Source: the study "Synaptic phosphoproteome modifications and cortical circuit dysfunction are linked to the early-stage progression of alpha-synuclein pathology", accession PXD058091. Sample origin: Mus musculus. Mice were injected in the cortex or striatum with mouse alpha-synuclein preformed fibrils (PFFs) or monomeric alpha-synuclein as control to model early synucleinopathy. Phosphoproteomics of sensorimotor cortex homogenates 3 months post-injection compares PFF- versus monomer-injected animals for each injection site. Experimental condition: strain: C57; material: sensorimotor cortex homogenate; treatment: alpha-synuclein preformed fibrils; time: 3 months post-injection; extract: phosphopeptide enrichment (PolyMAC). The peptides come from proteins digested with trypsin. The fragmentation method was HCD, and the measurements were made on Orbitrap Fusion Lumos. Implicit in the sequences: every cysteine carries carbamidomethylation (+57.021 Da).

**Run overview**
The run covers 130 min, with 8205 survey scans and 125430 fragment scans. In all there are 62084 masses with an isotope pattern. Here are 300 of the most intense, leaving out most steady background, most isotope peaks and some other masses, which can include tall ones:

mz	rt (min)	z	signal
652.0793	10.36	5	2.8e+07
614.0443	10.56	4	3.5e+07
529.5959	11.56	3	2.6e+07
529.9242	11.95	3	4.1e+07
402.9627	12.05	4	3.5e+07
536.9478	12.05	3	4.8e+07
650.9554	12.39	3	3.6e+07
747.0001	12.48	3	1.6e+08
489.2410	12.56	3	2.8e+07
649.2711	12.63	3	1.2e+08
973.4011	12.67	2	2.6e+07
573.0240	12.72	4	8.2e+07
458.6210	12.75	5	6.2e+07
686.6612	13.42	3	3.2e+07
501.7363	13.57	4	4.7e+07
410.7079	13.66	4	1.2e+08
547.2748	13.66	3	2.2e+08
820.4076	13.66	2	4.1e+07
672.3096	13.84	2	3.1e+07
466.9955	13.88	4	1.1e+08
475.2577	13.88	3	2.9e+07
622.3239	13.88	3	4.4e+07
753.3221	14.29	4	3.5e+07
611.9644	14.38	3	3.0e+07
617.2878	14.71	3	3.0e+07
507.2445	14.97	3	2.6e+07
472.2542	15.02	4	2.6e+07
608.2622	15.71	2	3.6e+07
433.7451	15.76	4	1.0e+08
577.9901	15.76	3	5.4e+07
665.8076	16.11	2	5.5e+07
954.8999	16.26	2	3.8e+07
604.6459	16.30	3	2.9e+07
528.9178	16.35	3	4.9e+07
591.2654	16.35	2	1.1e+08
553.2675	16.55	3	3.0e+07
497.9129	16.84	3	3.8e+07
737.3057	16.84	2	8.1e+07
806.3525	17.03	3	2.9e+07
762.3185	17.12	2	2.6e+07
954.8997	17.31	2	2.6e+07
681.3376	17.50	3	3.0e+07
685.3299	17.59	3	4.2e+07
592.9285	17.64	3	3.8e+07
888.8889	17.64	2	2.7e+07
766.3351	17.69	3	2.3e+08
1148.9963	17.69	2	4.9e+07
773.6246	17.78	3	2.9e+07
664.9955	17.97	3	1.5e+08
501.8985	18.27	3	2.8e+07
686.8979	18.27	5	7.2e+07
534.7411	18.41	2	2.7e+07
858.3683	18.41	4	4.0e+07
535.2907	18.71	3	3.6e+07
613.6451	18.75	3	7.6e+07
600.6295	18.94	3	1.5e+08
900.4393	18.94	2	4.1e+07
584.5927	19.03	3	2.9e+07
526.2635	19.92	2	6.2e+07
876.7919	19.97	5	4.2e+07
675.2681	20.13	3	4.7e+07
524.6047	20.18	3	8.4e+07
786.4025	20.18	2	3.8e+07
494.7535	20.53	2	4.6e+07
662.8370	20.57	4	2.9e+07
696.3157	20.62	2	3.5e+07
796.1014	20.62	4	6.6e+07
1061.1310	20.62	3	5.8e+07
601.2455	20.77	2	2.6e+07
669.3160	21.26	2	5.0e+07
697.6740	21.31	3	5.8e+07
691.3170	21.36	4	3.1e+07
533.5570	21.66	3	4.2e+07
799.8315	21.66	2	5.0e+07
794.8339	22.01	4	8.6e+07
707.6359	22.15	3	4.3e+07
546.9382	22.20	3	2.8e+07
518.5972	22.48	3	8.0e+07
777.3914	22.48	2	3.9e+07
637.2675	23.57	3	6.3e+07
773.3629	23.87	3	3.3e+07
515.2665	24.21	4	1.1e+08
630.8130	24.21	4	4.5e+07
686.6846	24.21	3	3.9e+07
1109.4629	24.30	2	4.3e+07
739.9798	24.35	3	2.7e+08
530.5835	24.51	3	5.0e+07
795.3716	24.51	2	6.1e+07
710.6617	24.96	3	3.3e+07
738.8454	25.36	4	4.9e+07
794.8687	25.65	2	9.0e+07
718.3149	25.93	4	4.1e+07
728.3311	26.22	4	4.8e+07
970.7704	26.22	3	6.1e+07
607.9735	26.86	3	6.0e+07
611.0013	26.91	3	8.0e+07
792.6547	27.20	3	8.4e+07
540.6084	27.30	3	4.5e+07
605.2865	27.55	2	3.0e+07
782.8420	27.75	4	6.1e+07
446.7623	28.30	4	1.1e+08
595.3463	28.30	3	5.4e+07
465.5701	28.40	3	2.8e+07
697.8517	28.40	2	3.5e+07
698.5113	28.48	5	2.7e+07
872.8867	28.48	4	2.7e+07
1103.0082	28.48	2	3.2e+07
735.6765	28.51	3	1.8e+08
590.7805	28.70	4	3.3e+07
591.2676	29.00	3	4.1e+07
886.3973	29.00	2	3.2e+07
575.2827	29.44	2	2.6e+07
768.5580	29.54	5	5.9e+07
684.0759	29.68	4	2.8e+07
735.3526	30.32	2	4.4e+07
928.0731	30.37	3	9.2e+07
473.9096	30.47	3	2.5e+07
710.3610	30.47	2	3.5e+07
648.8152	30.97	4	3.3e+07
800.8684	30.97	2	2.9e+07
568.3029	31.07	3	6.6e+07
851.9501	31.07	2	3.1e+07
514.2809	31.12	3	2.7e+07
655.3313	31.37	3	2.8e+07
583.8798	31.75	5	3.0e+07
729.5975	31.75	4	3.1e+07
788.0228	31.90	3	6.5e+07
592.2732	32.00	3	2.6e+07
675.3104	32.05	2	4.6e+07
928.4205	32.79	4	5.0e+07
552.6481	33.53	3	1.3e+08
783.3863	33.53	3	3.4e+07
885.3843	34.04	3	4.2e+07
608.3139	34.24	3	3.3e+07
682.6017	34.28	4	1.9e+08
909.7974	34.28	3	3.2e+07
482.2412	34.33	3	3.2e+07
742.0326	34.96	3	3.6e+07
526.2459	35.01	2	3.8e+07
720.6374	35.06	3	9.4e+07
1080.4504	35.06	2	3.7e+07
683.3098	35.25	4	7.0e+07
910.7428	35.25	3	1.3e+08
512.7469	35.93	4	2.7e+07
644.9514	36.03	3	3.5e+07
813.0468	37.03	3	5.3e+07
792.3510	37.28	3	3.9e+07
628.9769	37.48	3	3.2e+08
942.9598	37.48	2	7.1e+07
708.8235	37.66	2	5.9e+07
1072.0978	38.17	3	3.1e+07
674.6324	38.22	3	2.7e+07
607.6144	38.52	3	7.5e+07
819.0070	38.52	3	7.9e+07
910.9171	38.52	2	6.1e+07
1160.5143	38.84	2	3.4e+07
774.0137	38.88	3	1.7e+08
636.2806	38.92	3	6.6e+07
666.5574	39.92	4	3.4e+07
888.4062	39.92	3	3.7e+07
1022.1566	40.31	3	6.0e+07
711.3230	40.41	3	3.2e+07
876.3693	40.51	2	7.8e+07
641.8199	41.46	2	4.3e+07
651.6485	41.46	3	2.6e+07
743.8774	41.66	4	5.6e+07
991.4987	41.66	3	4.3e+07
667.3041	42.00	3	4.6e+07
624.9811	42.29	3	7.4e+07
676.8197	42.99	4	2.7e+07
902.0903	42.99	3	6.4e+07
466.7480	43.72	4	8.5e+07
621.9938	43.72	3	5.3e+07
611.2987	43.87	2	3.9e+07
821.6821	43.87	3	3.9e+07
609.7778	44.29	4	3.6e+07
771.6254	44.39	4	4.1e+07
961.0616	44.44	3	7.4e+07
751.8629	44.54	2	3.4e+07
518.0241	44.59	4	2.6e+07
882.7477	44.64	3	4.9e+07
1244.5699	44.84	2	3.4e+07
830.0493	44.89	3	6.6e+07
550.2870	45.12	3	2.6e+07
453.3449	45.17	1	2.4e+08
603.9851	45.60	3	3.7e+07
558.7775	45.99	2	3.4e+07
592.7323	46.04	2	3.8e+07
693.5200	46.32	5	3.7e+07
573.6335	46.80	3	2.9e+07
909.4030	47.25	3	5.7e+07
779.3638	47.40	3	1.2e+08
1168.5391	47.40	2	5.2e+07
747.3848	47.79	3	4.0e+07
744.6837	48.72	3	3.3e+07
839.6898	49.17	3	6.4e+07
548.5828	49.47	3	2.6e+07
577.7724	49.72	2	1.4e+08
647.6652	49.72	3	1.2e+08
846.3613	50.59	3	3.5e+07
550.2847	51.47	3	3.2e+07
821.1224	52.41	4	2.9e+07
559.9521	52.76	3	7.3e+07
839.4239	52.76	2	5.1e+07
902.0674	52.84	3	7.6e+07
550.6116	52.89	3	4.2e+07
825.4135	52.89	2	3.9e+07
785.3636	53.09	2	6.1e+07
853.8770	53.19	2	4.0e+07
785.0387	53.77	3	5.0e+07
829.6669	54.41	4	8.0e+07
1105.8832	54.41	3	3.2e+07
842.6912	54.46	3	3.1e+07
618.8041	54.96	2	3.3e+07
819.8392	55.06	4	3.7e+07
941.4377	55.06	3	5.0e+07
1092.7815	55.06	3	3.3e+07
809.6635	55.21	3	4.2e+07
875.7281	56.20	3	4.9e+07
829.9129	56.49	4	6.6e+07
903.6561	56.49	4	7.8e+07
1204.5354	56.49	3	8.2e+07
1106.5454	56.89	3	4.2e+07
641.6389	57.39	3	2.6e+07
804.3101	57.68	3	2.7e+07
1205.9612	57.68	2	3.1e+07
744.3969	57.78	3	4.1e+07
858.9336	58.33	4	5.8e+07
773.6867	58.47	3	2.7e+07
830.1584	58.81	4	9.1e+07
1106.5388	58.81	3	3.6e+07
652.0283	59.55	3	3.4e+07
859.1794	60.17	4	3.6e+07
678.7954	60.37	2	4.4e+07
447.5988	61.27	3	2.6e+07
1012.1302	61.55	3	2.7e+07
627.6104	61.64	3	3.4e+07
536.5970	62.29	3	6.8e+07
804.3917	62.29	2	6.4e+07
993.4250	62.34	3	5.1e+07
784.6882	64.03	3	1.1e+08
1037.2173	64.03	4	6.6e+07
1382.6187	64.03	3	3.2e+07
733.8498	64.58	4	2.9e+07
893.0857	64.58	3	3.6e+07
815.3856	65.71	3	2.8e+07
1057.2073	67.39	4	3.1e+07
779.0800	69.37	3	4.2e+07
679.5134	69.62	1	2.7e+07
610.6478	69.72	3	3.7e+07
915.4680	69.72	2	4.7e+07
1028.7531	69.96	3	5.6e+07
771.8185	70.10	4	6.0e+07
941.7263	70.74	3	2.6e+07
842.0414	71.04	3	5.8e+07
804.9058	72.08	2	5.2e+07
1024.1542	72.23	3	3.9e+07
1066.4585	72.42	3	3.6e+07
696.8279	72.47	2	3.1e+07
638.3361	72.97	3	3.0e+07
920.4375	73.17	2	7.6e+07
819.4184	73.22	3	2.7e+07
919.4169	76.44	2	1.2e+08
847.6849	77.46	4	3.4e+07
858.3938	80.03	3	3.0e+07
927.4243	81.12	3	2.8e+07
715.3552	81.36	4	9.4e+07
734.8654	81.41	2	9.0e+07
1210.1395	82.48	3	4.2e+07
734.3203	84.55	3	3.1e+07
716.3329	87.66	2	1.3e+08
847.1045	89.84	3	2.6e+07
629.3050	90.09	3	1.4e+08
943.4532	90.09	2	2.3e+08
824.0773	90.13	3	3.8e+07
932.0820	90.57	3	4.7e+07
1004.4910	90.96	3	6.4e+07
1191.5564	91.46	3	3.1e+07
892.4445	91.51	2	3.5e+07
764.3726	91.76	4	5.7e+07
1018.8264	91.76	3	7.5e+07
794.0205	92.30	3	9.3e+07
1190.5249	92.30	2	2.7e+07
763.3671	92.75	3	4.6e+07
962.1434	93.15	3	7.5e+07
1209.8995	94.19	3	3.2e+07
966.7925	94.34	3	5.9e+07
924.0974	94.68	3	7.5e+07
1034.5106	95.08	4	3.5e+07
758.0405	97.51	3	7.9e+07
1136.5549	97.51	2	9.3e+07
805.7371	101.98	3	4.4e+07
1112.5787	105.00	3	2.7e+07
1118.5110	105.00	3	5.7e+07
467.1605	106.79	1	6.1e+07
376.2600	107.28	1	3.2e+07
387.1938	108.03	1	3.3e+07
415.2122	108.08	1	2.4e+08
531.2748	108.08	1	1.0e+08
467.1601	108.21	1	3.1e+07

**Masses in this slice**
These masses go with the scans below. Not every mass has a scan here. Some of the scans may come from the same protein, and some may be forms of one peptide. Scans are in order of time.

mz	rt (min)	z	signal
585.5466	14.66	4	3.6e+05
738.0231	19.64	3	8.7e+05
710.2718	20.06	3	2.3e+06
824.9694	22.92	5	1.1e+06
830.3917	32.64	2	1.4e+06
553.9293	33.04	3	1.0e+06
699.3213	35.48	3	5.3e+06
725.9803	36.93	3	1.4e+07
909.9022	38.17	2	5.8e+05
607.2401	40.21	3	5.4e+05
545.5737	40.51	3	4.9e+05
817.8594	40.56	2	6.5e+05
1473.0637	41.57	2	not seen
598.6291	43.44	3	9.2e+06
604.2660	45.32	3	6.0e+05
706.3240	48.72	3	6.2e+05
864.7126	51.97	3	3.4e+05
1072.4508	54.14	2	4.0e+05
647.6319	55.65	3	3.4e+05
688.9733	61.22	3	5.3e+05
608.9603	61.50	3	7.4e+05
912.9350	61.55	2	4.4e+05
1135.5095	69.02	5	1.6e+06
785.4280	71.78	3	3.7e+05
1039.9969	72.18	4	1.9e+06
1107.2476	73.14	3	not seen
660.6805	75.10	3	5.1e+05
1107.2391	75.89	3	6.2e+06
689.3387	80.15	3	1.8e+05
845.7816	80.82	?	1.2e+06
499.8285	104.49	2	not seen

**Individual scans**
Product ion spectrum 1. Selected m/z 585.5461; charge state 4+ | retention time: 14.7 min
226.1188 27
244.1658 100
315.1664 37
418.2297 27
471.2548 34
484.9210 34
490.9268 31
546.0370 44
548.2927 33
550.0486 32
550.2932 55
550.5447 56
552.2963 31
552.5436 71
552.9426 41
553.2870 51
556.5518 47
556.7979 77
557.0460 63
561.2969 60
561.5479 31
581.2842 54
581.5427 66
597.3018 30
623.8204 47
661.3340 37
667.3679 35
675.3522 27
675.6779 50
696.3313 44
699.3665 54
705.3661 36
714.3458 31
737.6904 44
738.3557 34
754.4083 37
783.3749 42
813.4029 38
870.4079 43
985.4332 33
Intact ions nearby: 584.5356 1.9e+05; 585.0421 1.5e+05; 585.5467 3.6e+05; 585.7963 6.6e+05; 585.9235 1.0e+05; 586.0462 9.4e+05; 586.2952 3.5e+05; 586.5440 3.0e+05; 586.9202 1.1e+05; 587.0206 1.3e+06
Identified fragments:
ion	m/z
y2	244.17
y6	696.33
y7	783.37
y8	870.41
y19^3+	675.68
y21^3+	737.69
b3	315.17
b5	471.25
b16-18^2+	813.40
prec-17^4+	581.28
First choice: KADGVKPQTNSTKNSSAITS[Phospho]PK (confidence 0.75); KADGVKPQTNSTKNSSAIT[Phospho]SPK (confidence 0.15)
Too few site-determining ions to place the modification firmly.
Source protein: Calcium/calmodulin-dependent protein kinase type II subunit beta (Camk2b, P28652)

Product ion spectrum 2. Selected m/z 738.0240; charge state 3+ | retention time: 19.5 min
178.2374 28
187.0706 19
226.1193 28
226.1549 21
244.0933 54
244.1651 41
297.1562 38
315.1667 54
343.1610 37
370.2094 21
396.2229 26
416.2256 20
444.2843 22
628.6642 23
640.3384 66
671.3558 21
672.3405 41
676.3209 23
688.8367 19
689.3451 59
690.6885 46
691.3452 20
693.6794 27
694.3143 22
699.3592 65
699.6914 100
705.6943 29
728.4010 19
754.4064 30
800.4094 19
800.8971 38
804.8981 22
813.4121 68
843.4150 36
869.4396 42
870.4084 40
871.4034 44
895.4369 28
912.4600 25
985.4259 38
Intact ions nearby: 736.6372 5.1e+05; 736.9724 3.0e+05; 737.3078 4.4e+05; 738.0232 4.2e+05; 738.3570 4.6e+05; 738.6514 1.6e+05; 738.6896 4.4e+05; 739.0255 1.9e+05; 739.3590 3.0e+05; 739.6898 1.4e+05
Identified fragments:
ion	m/z
y2	244.17
y8	870.41
y9	985.43
y16^2+	871.40
b2	187.07
b3	244.09
b4	343.16
y2-18	226.15
a4	315.17
First choice: ADGVKPQTNSTKN[Deamidated]SSAITS[Phospho]PK (confidence 0.45); ADGVKPQTN[Deamidated]STKNSSAITS[Phospho]PK (confidence 0.05)
Source protein: Calcium/calmodulin-dependent protein kinase type II subunit beta (Camk2b, P28652), if the peptide is right

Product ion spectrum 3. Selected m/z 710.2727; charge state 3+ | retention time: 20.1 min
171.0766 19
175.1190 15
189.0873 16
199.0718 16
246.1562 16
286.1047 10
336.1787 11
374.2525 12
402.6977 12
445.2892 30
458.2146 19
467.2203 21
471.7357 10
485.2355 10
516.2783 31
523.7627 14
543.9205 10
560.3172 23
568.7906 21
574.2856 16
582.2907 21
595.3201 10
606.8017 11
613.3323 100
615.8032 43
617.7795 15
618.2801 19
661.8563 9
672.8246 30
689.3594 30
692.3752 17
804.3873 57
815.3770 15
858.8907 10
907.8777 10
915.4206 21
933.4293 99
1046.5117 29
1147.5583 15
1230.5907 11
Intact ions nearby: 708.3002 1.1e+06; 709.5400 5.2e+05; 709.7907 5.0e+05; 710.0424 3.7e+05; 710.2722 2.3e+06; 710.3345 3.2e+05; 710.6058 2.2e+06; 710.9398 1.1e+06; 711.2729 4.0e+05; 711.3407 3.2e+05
Identified fragments:
ion	m/z
y1	175.12
y2	246.16
y3	374.25
y4	445.29
y5	560.32
y6	689.36
y7	804.39
y7^2+	402.70
y8	933.43
y8^2+	467.22
y9	1046.51
y9^2+	523.76
y10	1147.56
y10^2+	574.29
y6-18^2+	336.18
y8-18	915.42
y8-18^2+	458.21
y11-98	1230.59
y11-98^2+	615.80
y12-98^2+	672.82
y16-98^2+	907.88
b2-18	199.07
b3-18	286.10
a2	189.09
First choice: ESSDS[Phospho]TNT[Phospho]TIEDEDAKAR (confidence 0.40); ESS[Phospho]DSTNT[Phospho]TIEDEDAKAR (confidence 0.35); ESSDST[Phospho]NT[Phospho]TIEDEDAKAR (confidence 0.10); ES[Phospho]SDSTNT[Phospho]TIEDEDAKAR (confidence 0.10)
Too few site-determining ions to place the modification firmly.
Source protein: Calcium/calmodulin-dependent protein kinase type II subunit beta (Camk2b, P28652)

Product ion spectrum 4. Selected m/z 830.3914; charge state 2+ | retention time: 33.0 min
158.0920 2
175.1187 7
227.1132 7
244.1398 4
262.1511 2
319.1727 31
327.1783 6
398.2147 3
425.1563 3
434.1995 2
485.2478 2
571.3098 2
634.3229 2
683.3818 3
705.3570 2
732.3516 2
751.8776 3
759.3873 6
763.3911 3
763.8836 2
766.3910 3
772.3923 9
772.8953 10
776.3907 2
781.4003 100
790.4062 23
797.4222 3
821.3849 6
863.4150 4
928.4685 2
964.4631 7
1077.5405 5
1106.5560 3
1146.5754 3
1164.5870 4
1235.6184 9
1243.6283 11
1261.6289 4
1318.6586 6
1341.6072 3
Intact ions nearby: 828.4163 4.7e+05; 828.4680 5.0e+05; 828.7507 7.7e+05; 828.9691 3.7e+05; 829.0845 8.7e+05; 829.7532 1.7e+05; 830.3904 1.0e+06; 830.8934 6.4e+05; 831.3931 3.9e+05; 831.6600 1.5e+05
Identified fragments:
ion	m/z
y1	175.12
y2	262.15
y3	319.17
y4	434.20
y6	634.32
y7	705.36
y8	776.39
y9	863.42
y10	964.46
y11	1077.54
y12	1164.59
y13	1235.62
b2	244.14
b3	425.16
b13	1341.61
y1-17	158.09
y12-18	1146.58
y14-98	1318.66
b2-17	227.11
b3-98	327.18
b4-98	398.21
b5-98	485.25
b13-98	1243.63
prec-98^2+	781.40
prec-18^2+	821.38
First choice: SRT[Phospho]ASLTSAASIDGSR (confidence 0.98)
Source protein: Protein NDRG2 (Ndrg2, Q9QYG0)

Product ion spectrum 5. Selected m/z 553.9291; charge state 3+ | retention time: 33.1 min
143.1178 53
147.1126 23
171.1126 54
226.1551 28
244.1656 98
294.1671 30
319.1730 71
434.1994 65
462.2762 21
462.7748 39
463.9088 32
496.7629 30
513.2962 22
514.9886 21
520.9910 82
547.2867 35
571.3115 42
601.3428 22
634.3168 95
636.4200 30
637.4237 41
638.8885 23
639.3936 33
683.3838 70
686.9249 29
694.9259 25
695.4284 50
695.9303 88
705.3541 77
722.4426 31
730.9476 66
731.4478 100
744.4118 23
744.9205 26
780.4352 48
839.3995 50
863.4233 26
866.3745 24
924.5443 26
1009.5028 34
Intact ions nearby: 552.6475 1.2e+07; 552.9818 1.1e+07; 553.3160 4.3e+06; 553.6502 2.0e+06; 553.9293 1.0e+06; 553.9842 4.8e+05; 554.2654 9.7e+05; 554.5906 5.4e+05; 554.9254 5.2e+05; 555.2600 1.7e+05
Identified fragments:
ion	m/z
y3	319.17
y4	434.20
y5	547.29
y6	634.32
y7	705.35
y9	863.42
b8-18	866.37
First choice: SRTAS[Phospho]LTSAASIDGSR (confidence 0.40); S[Phospho]RTASLTSAASIDGSR (confidence 0.30); SRT[Phospho]ASLTSAASIDGSR (confidence 0.10)
Too few site-determining ions to place the modification firmly.
Source protein: Protein NDRG2 (Ndrg2, Q9QYG0)

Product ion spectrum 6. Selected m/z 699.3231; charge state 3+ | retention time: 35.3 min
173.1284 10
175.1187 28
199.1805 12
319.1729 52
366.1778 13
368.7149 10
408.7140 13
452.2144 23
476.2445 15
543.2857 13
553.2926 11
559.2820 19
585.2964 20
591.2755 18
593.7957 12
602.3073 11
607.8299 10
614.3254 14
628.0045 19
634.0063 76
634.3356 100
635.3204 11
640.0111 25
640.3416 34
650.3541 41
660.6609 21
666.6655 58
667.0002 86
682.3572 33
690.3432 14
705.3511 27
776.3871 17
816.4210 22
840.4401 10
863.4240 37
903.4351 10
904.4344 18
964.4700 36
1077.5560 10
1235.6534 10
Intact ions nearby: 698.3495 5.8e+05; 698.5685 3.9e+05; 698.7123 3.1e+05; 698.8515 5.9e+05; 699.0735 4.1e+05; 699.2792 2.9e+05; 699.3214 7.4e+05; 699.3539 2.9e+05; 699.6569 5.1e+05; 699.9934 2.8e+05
Identified fragments:
ion	m/z
y1	175.12
y3	319.17
y7	705.35
y8	776.39
y9	863.42
y10	964.47
y11	1077.56
prec-98^3+	666.67
prec-98^3+ 13C	667.00
First choice: LS[Phospho]RSRTAS[Phospho]LTSAASIDGSR (confidence 0.20); LSRS[Phospho]RTAS[Phospho]LTSAASIDGSR (confidence 0.20); LS[Phospho]RS[Phospho]RTASLTSAASIDGSR (confidence 0.20); LSRSRT[Phospho]AS[Phospho]LTSAASIDGSR (confidence 0.10)
Too few site-determining ions to place the modification firmly.
Source protein: Protein NDRG2 (Ndrg2, Q9QYG0), if the peptide is right

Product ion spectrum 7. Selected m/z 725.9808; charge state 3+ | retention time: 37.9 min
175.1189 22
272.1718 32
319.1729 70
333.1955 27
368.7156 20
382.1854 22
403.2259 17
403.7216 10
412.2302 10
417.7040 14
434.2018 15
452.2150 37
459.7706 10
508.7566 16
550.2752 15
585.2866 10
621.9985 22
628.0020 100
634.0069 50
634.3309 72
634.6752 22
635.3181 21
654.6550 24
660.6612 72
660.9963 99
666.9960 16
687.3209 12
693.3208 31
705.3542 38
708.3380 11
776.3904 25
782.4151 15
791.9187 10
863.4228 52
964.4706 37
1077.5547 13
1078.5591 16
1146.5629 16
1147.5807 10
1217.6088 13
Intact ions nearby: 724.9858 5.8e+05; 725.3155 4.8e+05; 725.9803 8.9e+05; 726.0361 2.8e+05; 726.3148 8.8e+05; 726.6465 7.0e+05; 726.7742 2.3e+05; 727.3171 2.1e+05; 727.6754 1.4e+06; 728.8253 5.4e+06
Identified fragments:
ion	m/z
y1	175.12
y3	319.17
y4	434.20
y7	705.35
y8	776.39
y9	863.42
y10	964.47
y11	1077.55
y13-98	1217.61
b6-98^2+	382.19
b7-98^2+	417.70
prec-98^3+	693.32
y11 13C	1078.56
First choice: LSRS[Phospho]RT[Phospho]AS[Phospho]LTSAASIDGSR (confidence 0.30); LS[Phospho]RSRT[Phospho]AS[Phospho]LTSAASIDGSR (confidence 0.30); LS[Phospho]RS[Phospho]RTAS[Phospho]LTSAASIDGSR (confidence 0.30)
Too few site-determining ions to place the modification firmly.
Source protein: Protein NDRG2 (Ndrg2, Q9QYG0)

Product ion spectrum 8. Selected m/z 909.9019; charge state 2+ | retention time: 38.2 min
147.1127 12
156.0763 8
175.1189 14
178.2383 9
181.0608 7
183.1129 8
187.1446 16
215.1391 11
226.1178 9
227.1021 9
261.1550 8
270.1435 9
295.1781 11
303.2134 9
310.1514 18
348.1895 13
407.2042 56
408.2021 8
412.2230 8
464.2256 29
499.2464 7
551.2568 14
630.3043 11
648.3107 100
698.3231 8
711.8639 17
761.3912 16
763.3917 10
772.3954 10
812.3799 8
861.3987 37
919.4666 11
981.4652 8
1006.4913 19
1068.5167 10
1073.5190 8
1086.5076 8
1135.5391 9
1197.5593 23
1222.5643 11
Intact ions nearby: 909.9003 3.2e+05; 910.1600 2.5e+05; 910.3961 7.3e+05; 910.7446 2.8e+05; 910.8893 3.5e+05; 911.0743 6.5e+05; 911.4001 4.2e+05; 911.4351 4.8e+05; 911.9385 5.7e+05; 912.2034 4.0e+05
Identified fragments:
ion	m/z
y1	156.08
y3	310.15
y4	407.20
y5	464.23
y6	551.26
y7	648.31
y8	761.39
y10	919.47
y11	1006.49
y12	1135.54
y13	1222.56
b2	215.14
y7-18	630.30
b4-98	412.22
b5-98	499.25
b11-98	1073.52
a2	187.14
First choice: TLS[Phospho]QSSESGTLPSGPPGH (confidence 0.60); TLSQS[Phospho]SESGTLPSGPPGH (confidence 0.30)
Too few site-determining ions to place the modification firmly.
Source protein: Protein NDRG2 (Ndrg2, Q9QYG0)

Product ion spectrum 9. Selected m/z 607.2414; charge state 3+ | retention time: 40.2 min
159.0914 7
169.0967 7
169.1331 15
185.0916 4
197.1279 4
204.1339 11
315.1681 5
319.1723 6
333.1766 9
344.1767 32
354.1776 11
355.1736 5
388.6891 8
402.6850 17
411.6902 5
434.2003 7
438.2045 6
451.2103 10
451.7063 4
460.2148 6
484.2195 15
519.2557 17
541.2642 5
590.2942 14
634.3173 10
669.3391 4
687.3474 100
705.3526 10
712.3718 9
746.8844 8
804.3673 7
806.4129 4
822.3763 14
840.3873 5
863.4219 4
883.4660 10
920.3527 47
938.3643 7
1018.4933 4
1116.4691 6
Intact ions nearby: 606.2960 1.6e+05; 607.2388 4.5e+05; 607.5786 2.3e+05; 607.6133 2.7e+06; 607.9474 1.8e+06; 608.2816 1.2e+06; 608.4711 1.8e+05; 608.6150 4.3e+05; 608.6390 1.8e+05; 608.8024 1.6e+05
Identified fragments:
ion	m/z
y3	319.17
y4	434.20
y6	634.32
y7	705.35
y9	863.42
y7-18	687.35
y7-18^2+	344.18
First choice: S[Phospho]RTAS[Phospho]LT[Phospho]SAASIDGSR (confidence 0.20); S[Phospho]RT[Phospho]AS[Phospho]LTSAASIDGSR (confidence 0.15); S[Phospho]RT[Phospho]ASLT[Phospho]SAASIDGSR (confidence 0.10); SRT[Phospho]AS[Phospho]LT[Phospho]SAASIDGSR (confidence 0.05)
Too few site-determining ions to place the modification firmly.
Source protein: Protein NDRG2 (Ndrg2, Q9QYG0), if the peptide is right

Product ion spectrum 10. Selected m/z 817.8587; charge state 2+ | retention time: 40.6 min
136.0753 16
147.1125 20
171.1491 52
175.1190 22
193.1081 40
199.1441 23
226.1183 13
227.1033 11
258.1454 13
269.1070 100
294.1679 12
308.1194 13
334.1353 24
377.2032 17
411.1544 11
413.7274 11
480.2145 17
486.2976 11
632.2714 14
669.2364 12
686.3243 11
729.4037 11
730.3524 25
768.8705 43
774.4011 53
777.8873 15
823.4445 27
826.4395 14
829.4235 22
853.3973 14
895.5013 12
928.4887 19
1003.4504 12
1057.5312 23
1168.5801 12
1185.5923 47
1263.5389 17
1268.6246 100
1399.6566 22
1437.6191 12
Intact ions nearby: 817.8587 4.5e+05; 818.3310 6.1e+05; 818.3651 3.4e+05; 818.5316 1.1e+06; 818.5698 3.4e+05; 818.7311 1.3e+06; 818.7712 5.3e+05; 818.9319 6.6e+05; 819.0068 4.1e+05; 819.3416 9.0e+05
Identified fragments:
ion	m/z
y1	175.12
y5	730.35
y6	829.42
y7	928.49
y8	1057.53
y9	1185.59
b2	269.11
y10-98	1268.62
y11-98	1399.66
prec-98^2+	768.87
int. VV-28	171.15
int. VV	199.14
immonium Y	136.08
First choice: HMT[Phospho]QEVVTQYYR (confidence 0.99)
Source protein: Serine/threonine-protein kinase NLK (Nlk, O54949)

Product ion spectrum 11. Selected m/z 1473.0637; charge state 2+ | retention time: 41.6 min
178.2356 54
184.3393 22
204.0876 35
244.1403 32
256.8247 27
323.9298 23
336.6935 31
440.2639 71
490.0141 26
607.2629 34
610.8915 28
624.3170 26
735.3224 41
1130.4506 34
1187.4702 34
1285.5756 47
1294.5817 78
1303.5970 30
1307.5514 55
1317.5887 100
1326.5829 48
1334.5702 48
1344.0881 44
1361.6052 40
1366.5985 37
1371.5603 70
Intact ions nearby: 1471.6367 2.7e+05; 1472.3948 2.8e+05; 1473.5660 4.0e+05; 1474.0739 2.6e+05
Identified fragments:
ion	m/z
y10	1130.45
y11	1187.47
y13	1371.56
b4-98	440.26
b5-98	607.26
b6-98	735.32
First choice: S[Phospho]RTLS[Phospho]QSSESGT[Phospho]LPSGPPGHTM[Oxidation]EVSC (confidence 0.15); S[Phospho]RTLS[Phospho]QS[Phospho]SESGTLPSGPPGHTM[Oxidation]EVSC (confidence 0.10); S[Phospho]RTLS[Phospho]QSS[Phospho]ESGTLPSGPPGHTM[Oxidation]EVSC (confidence 0.10); S[Phospho]RTLS[Phospho]QSSES[Phospho]GTLPSGPPGHTM[Oxidation]EVSC (confidence 0.10)
Too few site-determining ions to place the modification firmly.
Source protein: Protein NDRG2 (Ndrg2, Q9QYG0), if the peptide is right

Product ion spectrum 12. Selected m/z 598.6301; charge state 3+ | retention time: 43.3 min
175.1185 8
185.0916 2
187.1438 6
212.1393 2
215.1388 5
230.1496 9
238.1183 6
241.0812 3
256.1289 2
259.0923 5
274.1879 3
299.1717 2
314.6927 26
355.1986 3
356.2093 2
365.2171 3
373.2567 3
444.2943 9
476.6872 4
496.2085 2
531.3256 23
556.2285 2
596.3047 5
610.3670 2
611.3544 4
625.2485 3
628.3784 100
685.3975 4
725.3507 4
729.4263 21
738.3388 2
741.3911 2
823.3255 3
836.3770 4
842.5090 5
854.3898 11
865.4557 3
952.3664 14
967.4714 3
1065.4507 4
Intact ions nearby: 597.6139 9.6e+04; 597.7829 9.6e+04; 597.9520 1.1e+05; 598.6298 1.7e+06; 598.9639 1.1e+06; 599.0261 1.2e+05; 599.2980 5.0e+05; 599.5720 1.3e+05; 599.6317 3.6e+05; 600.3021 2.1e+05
Identified fragments:
ion	m/z
y1	175.12
y2	274.19
y3	373.26
y4	444.29
y5	531.33
y6	628.38
y6^2+	314.69
y7	729.43
y7^2+	365.22
y8	842.51
b2	230.15
b7	823.33
b8	952.37
b8^2+	476.69
b9	1065.45
y6-18	610.37
y6-17	611.35
y7-18^2+	356.21
b2-18	212.14
b3-98	299.17
b6-98	596.30
b7-98	725.35
b8-98	854.39
b9-98	967.47
int. PS	185.09
int. LT-28	187.14
int. LT	215.14
int. PSA-18	238.12
int. EE-18	241.08
int. PSA	256.13
int. EE	259.09
int. PSAV	355.20
int. PAEEE	556.23
First choice: TKS[Phospho]PAEEELTPSAVVR (confidence 0.98)
Source protein: Pleckstrin homology domain-containing family A member 6 (Plekha6, Q7TQG1)

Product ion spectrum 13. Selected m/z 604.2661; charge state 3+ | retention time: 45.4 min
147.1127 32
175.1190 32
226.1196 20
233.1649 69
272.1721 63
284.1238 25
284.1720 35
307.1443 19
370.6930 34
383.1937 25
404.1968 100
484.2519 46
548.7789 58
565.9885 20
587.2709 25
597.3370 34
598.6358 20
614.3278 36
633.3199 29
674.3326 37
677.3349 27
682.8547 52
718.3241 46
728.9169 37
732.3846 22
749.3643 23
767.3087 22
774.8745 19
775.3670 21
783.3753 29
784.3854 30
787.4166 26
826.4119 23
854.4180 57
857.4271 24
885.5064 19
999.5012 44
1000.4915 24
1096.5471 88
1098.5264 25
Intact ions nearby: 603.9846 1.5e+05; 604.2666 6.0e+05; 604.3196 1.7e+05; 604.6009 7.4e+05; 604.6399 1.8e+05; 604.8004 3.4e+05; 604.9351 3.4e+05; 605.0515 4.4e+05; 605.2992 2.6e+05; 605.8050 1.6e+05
Identified fragments:
ion	m/z
y1	147.11
y2	284.17
y4	484.25
y5	597.34
y13-17^2+	767.31
y14-98^2+	783.38
a2	233.16
First choice: FLQDHGSDS[Phospho]FLAEHK (confidence 0.50); FLQDHGS[Phospho]DSFLAEHK (confidence 0.40)
Too few site-determining ions to place the modification firmly.
Source protein: Peptidyl-prolyl cis-trans isomerase FKBP3 (Fkbp3, Q62446)
Probably co-isolated: KLDDDKPPDICLEPR/3 at m/z 604.31, with y1 175.12, y2 272.17, b5 587.27, y5 674.33, y6 787.42, y9 1096.55

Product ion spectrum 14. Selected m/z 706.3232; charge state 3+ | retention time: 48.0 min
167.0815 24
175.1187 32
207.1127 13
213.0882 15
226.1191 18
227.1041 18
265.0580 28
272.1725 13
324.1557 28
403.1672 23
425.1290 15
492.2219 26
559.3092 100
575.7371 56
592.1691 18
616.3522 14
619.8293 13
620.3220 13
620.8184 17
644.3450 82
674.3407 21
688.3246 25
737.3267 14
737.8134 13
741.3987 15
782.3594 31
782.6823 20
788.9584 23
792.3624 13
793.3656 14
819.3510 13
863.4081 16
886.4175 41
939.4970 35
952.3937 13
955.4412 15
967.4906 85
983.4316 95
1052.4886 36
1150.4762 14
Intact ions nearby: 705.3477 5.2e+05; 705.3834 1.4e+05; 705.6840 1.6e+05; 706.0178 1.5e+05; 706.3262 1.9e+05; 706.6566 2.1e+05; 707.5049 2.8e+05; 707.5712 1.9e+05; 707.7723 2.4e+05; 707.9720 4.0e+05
Identified fragments:
ion	m/z
y5	559.31
y6	674.34
y8	886.42
y10	1150.48
y10^2+	575.74
b5	644.35
b6	741.40
b8	967.49
y9-98	955.44
y10-98	1052.49
y13-98^2+	688.32
b14-18^2+	819.35
a5	616.35
a8	939.50
int. PD	213.09
int. PE	227.10
int. PS[Phospho]	265.06
int. PPE	324.16
int. LEC	403.17
int. PS[Phospho]PDD	592.17
First choice: KLECLPPEPS[Phospho]PDDPESVK (confidence 0.90)
Source protein: FAS-associated factor 2 (Faf2, Q3TDN2)

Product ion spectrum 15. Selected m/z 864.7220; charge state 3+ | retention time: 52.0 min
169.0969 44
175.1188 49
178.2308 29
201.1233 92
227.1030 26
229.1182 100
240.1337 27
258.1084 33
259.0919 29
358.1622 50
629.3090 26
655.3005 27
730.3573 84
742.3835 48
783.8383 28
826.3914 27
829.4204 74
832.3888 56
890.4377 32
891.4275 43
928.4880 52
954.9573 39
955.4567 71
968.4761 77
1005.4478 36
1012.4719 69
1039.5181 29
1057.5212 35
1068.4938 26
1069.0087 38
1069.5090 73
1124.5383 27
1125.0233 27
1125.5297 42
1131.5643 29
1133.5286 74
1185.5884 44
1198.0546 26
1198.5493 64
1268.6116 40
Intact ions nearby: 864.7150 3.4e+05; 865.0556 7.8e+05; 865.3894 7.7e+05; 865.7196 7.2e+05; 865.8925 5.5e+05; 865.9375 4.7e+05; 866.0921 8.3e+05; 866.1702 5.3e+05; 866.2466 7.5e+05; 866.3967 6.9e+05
Relative to scan 10, the neutral mass is about 957.44 Da heavier. The peaks in common include that scan's y1, y5, y6, y7, y8 and y9.
Identified fragments:
ion	m/z
y1	175.12
y4	629.31
y5	730.36
y6	829.42
y7	928.49
y8	1057.52
y9	1185.59
b2	229.12
b3	358.16
y8-18	1039.52
y14-98^2+	890.44
y15-98^2+	954.96
y16-98^2+	1012.47
y17-98^2+	1069.01
y18-98^2+	1133.53
y19-98^2+	1198.05
b11-98^2+	655.30
b13-98^2+	783.84
a2	201.12
int. QE	258.11
int. EE	259.09
y15-98^2+ 13C	955.46
y17-98^2+ 13C	1069.51
y19-98^2+ 13C	1198.55
First choice: VEELDESRHMT[Phospho]QEVVTQYYR (confidence 0.70); VEELDES[Phospho]RHMTQEVVTQYYR (confidence 0.30)
Too few site-determining ions to place the modification firmly.
Source protein: Serine/threonine-protein kinase NLK (Nlk, O54949)

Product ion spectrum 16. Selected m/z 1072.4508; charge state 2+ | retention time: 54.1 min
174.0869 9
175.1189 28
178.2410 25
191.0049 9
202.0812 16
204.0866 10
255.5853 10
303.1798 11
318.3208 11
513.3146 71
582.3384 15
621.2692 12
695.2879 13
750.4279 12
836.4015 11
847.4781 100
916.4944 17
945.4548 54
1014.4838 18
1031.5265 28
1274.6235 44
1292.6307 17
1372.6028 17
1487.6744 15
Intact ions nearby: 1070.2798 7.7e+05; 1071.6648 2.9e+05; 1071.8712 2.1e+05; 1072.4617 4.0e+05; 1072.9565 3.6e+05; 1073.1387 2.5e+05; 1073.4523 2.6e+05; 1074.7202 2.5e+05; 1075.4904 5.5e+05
Identified fragments:
ion	m/z
y1	175.12
y2	303.18
y4	513.31
y8	945.45
b2	202.08
y5-98	582.34
y7-98	750.43
y8-98	847.48
y9-98	1014.48
y12-98	1372.60
a2	174.09
First choice: NSAGGTSVGWDS[Phospho]PPAS[Phospho]PLQR (confidence 0.85)
Source protein: Alpha-1-syntrophin (Snta1, Q61234)

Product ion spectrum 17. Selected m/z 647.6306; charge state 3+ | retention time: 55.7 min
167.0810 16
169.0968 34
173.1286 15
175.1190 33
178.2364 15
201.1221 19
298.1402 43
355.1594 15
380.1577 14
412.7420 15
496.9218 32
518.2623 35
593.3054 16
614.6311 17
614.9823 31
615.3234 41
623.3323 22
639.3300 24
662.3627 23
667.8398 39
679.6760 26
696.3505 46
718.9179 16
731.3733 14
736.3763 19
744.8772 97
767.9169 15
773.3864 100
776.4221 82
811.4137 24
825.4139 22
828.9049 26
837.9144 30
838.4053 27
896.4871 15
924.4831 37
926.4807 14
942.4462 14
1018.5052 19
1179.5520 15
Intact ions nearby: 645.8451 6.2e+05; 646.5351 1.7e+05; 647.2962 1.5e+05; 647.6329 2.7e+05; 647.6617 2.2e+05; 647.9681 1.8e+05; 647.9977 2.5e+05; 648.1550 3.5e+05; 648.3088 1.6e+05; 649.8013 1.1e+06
Identified fragments:
ion	m/z
y1	175.12
y4	623.33
y8^2+	518.26
y10^2+	639.33
y11^2+	667.84
y12^2+	696.35
y13^2+	744.88
y14^2+	773.39
y15^2+	837.91
y8-17	1018.51
y15-18^2+	828.90
b2-98	169.10
b3-98	298.14
b4-98	355.16
int. SL-28	173.13
int. SL	201.12
First choice: S[Phospho]VEGPGGLEPSLDEYRR (confidence 0.99)
Source protein: Protein FAM171A2 (Fam171a2, A2A699)

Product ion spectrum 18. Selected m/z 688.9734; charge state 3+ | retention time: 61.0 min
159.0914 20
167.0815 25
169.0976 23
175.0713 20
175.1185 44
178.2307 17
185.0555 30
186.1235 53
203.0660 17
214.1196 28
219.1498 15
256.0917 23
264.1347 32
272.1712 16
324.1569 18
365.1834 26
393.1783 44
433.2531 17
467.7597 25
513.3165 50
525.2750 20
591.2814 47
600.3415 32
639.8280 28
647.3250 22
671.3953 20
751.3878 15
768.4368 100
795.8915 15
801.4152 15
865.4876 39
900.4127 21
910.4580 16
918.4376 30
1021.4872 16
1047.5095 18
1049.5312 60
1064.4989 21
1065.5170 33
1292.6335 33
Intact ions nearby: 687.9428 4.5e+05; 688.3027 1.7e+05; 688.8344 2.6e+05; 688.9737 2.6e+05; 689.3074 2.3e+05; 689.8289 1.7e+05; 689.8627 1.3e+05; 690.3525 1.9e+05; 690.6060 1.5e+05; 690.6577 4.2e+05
Identified fragments:
ion	m/z
y1	175.12
y4	513.32
y5	600.34
y6	671.40
y7	768.44
y8	865.49
y8^2+	433.25
y9-98^2+	467.76
y10-98	1049.53
y10-98^2+	525.28
y12-98	1292.63
b2-17	185.06
b3-17	256.09
int. PA	169.10
immonium W	159.09
First choice: NSAGGTSVGWDS[Phospho]PPASPLQR via the M+1 peak (confidence 0.90)
Source protein: Alpha-1-syntrophin (Snta1, Q61234)

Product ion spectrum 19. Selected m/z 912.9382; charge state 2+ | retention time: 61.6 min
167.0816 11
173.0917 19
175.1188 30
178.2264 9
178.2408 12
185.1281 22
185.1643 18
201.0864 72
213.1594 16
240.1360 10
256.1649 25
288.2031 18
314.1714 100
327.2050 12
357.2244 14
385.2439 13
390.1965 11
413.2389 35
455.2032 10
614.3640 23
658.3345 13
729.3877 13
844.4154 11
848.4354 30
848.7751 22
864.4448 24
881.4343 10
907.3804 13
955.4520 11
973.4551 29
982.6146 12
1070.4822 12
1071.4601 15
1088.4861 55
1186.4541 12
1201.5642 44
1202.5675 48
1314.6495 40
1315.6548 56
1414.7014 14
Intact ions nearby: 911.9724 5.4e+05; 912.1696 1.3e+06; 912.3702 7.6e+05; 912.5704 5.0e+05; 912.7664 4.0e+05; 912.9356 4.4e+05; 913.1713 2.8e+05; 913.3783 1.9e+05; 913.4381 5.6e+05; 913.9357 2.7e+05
Identified fragments:
ion	m/z
y1	175.12
y2	288.20
y3	455.20
y9	1186.45
b2	201.09
b3	314.17
b4	413.24
y3-98	357.22
y5-98	614.36
y6-98	729.39
y7-98	844.42
y8-98	973.46
y9-98	1088.49
y10-98	1201.56
y11-98	1314.65
a2	173.09
a4	385.24
int. LV-28	185.16
int. LV	213.16
y10-98 13C	1202.57
y11-98 13C	1315.65
First choice: AELVLIDEDDEKS[Phospho]LR (confidence 0.99)
Source protein: Isoform 7 of PALM2-AKAP2 fusion protein (Pakap, O54931-7)

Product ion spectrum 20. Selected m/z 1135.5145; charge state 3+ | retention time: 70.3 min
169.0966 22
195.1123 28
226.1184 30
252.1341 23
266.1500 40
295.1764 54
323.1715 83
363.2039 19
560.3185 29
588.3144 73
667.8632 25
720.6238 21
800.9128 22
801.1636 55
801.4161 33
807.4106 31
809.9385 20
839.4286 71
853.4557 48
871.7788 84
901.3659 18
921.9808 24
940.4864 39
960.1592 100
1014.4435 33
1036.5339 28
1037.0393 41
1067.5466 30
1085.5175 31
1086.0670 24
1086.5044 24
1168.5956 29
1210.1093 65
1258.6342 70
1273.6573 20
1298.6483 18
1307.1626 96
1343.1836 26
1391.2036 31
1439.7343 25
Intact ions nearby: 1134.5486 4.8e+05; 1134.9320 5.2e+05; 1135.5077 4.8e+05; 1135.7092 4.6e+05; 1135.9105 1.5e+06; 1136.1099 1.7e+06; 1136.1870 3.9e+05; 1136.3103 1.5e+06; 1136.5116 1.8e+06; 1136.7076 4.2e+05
Identified fragments:
ion	m/z
y12^2+	667.86
y20^2+	1037.04
y15-18^2+	801.42
y23-98^2+	1168.60
First choice: MLSVQCAT[Phospho]PS[Phospho]PPTSPASPTPPVNPLSSDRPR (confidence 0.20); MLS[Phospho]VQCATPS[Phospho]PPTSPASPTPPVNPLSSDRPR (confidence 0.15); MLSVQCAT[Phospho]PSPPTSPAS[Phospho]PTPPVNPLSSDRPR (confidence 0.05)
Too few site-determining ions to place the modification firmly.
Source protein: Pleckstrin homology domain-containing family A member 6 (Plekha6, Q7TQG1), if the peptide is right

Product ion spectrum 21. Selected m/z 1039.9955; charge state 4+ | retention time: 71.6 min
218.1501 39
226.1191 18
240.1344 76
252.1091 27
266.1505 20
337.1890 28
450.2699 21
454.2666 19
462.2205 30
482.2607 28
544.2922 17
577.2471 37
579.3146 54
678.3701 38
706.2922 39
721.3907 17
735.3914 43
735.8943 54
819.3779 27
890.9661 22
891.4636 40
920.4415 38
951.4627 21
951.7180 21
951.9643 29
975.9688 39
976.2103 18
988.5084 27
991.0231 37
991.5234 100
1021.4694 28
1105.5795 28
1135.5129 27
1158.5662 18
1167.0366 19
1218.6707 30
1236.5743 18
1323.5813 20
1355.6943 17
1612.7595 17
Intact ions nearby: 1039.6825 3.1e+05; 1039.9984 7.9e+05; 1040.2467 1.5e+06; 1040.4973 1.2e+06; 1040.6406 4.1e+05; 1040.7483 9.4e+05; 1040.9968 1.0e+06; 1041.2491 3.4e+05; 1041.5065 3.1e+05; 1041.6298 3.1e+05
Identified fragments:
ion	m/z
y2	218.15
y4	462.22
y5	577.25
y6	706.29
y7	819.38
y9	1021.47
y10	1135.51
y12	1323.58
y22-18^2+	1167.04
y30-17^2+	1612.76
b3-98	240.13
b4-98	337.19
int. PPA	266.15
int. PPAAL	450.27
int. PAALE	482.26
int. PPAALE	579.31
First choice: GS[Phospho]LPPAALEPQTTVIHNPVDGIKESSDSTNTTIEDEDAK (confidence 0.30); GSLPPAALEPQTTVIHNPVDGIKES[Phospho]SDSTNTTIEDEDAK (confidence 0.30); GSLPPAALEPQTTVIHNPVDGIKESS[Phospho]DSTNTTIEDEDAK (confidence 0.20)
Too few site-determining ions to place the modification firmly.
Source protein: Calcium/calmodulin-dependent protein kinase type II subunit beta (Camk2b, P28652), if the peptide is right

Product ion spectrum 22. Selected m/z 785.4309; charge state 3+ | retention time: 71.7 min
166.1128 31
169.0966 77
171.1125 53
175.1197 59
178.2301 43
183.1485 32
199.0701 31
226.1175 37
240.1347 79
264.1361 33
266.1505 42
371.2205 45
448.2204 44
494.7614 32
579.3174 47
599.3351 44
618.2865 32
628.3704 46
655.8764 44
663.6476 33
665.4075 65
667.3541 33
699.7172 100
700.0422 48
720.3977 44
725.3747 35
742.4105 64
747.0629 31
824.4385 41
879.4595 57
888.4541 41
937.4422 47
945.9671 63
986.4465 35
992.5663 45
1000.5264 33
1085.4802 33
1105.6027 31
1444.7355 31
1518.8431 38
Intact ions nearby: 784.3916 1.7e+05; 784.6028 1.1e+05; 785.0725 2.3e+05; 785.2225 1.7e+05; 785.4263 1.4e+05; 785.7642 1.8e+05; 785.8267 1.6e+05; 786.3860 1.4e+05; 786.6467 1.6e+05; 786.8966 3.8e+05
Identified fragments:
ion	m/z
y6	628.37
y7	742.41
y8	879.46
y9	992.57
y14	1518.84
y15^2+	824.44
y19^2+	1000.53
y20^3+	699.72
y21^2+	1105.60
y7-17	725.37
b3-18	240.13
int. PPA	266.15
int. PPAALE	579.32
First choice: GSLPPAALEPQTTVIHNPVDGIK (confidence 0.90)
Source protein: Calcium/calmodulin-dependent protein kinase type II subunit beta (Camk2b, P28652)

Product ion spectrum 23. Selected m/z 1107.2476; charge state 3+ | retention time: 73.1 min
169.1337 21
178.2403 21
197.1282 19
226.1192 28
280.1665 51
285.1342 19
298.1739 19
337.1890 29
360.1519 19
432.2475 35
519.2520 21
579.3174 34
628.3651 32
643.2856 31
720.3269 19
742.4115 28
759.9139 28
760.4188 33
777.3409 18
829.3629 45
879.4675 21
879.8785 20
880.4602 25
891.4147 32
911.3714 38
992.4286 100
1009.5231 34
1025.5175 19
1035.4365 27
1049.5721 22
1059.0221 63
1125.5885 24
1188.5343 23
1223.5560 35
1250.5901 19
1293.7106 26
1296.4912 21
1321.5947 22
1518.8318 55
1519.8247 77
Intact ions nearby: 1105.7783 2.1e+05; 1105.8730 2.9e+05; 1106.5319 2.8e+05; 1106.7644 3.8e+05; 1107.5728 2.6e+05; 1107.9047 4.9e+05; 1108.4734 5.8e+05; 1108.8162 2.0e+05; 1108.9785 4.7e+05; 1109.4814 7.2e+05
Relative to scan 22, the neutral mass is about 965.45 Da heavier. Recurring here: that scan's y6, y7, y8 and y14.
Identified fragments:
ion	m/z
y4	432.25
y6	628.37
y7	742.41
y8	879.47
y12	1293.71
y14	1518.83
y14^2+	759.91
b4	360.15
b12	1223.56
b12-98	1125.59
int. SLP-18	280.17
int. SLP	298.17
int. PPAA	337.19
int. PPAALE	579.32
y14^2+ 13C	760.42
y14 13C	1519.82
First choice: NSSAITS[Phospho]PKGSLPPAALEPQTTVIHNPVDGIK (confidence 0.60); NSSAIT[Phospho]SPKGSLPPAALEPQTTVIHNPVDGIK (confidence 0.15); NSSAITSPKGS[Phospho]LPPAALEPQTTVIHNPVDGIK (confidence 0.10)
Too few site-determining ions to place the modification firmly.
Source protein: Calcium/calmodulin-dependent protein kinase type II subunit beta (Camk2b, P28652)

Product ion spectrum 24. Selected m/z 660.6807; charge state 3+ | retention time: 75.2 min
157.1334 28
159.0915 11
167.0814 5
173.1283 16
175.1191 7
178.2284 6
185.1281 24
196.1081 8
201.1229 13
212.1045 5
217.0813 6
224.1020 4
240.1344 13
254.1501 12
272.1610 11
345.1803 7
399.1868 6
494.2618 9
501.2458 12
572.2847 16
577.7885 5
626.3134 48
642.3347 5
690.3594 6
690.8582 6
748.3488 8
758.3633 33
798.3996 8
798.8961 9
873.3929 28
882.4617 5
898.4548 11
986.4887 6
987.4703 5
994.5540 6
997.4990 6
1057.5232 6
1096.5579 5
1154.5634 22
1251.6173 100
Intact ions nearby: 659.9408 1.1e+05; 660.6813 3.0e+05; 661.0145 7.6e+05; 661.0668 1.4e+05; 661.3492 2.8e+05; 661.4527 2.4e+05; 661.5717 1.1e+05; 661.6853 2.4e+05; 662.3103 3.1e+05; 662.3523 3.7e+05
Identified fragments:
ion	m/z
y1	175.12
y3	501.25
y4	572.28
y5	758.36
y6	873.39
y9	1154.56
y9^2+	577.79
y10	1251.62
y10^2+	626.31
y11^2+	690.36
y13^2+	798.40
y15^2+	898.45
b2	185.13
b3	272.16
b10	994.55
b3-18	254.15
a2	157.13
int. SL-28	173.13
int. SL	201.12
int. SE	217.08
int. SEK	345.18
int. PPAID	494.26
immonium W	159.09
y11^2+ 13C	690.86
y13^2+ 13C	798.90
First choice: LASLSEKPPAIDWAYYR (confidence 0.99)
Source protein: ATP synthase peripheral stalk subunit d, mitochondrial (Atp5pd, Q9DCX2)

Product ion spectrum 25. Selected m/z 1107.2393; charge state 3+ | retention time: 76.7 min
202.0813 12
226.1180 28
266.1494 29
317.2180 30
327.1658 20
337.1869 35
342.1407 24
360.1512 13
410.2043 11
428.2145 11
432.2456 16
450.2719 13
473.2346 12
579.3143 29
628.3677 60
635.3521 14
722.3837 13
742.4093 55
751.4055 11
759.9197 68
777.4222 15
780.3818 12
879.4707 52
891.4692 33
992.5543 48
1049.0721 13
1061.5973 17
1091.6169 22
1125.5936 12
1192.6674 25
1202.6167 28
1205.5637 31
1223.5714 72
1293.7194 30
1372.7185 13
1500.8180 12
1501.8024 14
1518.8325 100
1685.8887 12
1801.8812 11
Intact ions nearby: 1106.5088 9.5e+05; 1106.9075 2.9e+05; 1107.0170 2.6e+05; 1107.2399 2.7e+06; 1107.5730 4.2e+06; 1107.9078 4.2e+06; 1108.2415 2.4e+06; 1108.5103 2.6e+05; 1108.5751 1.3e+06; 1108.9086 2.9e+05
Against scan 22, the neutral mass is about 965.43 Da heavier. Shared peaks include scan 22's y6, y7, y8, y9 and y14.
Identified fragments:
ion	m/z
y3	317.22
y4	432.25
y6	628.37
y7	742.41
y8	879.47
y9	992.55
y10	1091.62
y11	1192.67
y12	1293.72
y14	1518.83
y14^2+	759.92
y20^2+	1049.07
b2	202.08
b4	360.15
b5	473.23
b12	1223.57
b16^2+	780.38
b18	1801.88
y14-18	1500.82
y14-17	1501.80
y14-17^2+	751.41
b4-18	342.14
b12-98	1125.59
b12-18	1205.56
int. PQ	226.12
int. PPA	266.15
int. PQT	327.17
int. PPAA	337.19
int. PQTT	428.21
int. PPAAL	450.27
int. PPAALE	579.31
First choice: NSSAITS[Phospho]PKGSLPPAALEPQTTVIHNPVDGIK (confidence 0.75); NSSAIT[Phospho]SPKGSLPPAALEPQTTVIHNPVDGIK (confidence 0.10)
Too few site-determining ions to place the modification firmly.
Source protein: Calcium/calmodulin-dependent protein kinase type II subunit beta (Camk2b, P28652)

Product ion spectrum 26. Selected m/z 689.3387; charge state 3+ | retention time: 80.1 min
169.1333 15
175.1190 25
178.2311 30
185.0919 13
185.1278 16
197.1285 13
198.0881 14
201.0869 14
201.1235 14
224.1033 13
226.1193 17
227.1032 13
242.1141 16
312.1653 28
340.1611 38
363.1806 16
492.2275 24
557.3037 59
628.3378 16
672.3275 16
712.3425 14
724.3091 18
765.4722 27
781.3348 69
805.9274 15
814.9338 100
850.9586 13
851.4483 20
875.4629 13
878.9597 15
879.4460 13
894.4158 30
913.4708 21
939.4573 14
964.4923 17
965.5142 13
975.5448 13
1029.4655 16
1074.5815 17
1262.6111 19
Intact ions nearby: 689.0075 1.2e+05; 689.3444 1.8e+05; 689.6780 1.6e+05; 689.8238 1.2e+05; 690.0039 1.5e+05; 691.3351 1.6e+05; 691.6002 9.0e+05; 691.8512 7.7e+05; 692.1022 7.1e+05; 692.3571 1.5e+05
Identified fragments:
ion	m/z
y1	175.12
y3	363.18
y4	492.23
y6	724.31
y7	781.33
y8	894.42
y12	1262.61
y15^2+	814.93
y17^2+	878.96
y15-18^2+	805.93
y18-98^2+	913.47
b5-98	340.16
b11-98	975.54
int. TV	201.12
int. GAP	226.12
First choice: AAS[Phospho]GAPLRPATVLGTMEMGR (confidence 0.99)
Source protein: Aflatoxin B1 aldehyde reductase member 2 (Akr7a2, Q8CG76)

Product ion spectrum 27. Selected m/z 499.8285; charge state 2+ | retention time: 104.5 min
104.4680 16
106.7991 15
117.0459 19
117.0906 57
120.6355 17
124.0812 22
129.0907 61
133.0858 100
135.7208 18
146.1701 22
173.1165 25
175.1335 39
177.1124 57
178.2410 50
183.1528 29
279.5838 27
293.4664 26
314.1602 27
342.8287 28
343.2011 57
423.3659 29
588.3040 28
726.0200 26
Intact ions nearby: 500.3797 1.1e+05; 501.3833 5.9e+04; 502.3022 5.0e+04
Identified fragments:
ion	m/z
b3	343.20
First choice: TLQKRKPK (confidence 0.60)
Source protein: Protein lin-28 homolog B (Lin28b, Q45KJ6), if the peptide is right

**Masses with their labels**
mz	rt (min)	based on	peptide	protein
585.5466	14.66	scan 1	KADGVKPQTNSTKNSSAITS[Phospho]PK (site uncertain)	Camk2b
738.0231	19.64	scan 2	ADGVKPQTNSTKN[Deamidated]SSAITS[Phospho]PK (only a guess)	Camk2b, if the peptide is right
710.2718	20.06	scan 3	ESSDS[Phospho]TNT[Phospho]TIEDEDAKAR (site uncertain)	Camk2b
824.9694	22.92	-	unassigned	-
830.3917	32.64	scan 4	SRT[Phospho]ASLTSAASIDGSR	Ndrg2
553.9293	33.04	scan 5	SRTAS[Phospho]LTSAASIDGSR (site uncertain)	Ndrg2
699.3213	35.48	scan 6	LS[Phospho]RSRTAS[Phospho]LTSAASIDGSR (only a guess)	Ndrg2, if the peptide is right
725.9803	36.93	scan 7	LSRS[Phospho]RT[Phospho]AS[Phospho]LTSAASIDGSR (site uncertain)	Ndrg2
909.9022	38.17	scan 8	TLS[Phospho]QSSESGTLPSGPPGH (site uncertain)	Ndrg2
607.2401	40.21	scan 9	S[Phospho]RTAS[Phospho]LT[Phospho]SAASIDGSR (only a guess)	Ndrg2, if the peptide is right
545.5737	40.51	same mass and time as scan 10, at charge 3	HMT[Phospho]QEVVTQYYR	Nlk
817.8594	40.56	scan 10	HMT[Phospho]QEVVTQYYR	Nlk
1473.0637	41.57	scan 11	S[Phospho]RTLS[Phospho]QSSESGT[Phospho]LPSGPPGHTM[Oxidation]EVSC (only a guess)	Ndrg2, if the peptide is right
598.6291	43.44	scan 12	TKS[Phospho]PAEEELTPSAVVR	Plekha6
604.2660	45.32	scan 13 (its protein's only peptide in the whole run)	FLQDHGSDS[Phospho]FLAEHK (site uncertain)	Fkbp3 (rests on one peptide)
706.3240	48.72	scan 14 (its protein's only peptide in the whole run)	KLECLPPEPS[Phospho]PDDPESVK	Faf2 (rests on one peptide)
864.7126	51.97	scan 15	VEELDESRHMT[Phospho]QEVVTQYYR (site uncertain)	Nlk
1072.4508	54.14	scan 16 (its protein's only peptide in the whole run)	NSAGGTSVGWDS[Phospho]PPAS[Phospho]PLQR	Snta1 (rests on one peptide)
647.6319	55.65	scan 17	S[Phospho]VEGPGGLEPSLDEYRR	Fam171a2
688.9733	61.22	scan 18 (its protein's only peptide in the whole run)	NSAGGTSVGWDS[Phospho]PPASPLQR via the M+1 peak	Snta1 (rests on one peptide)
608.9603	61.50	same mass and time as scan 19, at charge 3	AELVLIDEDDEKS[Phospho]LR	Pakap
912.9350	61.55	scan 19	AELVLIDEDDEKS[Phospho]LR	Pakap
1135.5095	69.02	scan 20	MLSVQCAT[Phospho]PS[Phospho]PPTSPASPTPPVNPLSSDRPR (only a guess)	Plekha6, if the peptide is right
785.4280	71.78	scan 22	GSLPPAALEPQTTVIHNPVDGIK	Camk2b
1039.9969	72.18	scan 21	GS[Phospho]LPPAALEPQTTVIHNPVDGIKESSDSTNTTIEDEDAK (only a guess)	Camk2b, if the peptide is right
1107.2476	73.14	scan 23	NSSAITS[Phospho]PKGSLPPAALEPQTTVIHNPVDGIK (site uncertain)	Camk2b
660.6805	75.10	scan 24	LASLSEKPPAIDWAYYR	Atp5pd
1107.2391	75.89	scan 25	NSSAITS[Phospho]PKGSLPPAALEPQTTVIHNPVDGIK (site uncertain)	Camk2b
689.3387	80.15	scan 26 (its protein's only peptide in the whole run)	AAS[Phospho]GAPLRPATVLGTMEMGR	Akr7a2 (rests on one peptide)
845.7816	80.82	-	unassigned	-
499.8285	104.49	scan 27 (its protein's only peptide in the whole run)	TLQKRKPK (uncertain)	Lin28b, if the peptide is right (rests on one peptide)

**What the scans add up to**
- Scans 1, 3, 22, 23 and 25: 4 peptides of Calcium/calmodulin-dependent protein kinase type II subunit beta (Camk2b, P28652). These scans cover residues 348-410 of its 542 residues. Scans 2 and 21 may belong here too.
- Scans 4, 5, 7 and 8: 3 peptides of Protein NDRG2 (Ndrg2, Q9QYG0). These scans cover residues 325-343 and 348-365 of its 371 residues. Scans 6, 9 and 11 may belong here too.
- Scans 10 and 15: 2 peptides of Serine/threonine-protein kinase NLK (Nlk, O54949). These scans cover residues 288-307 of its 527 residues.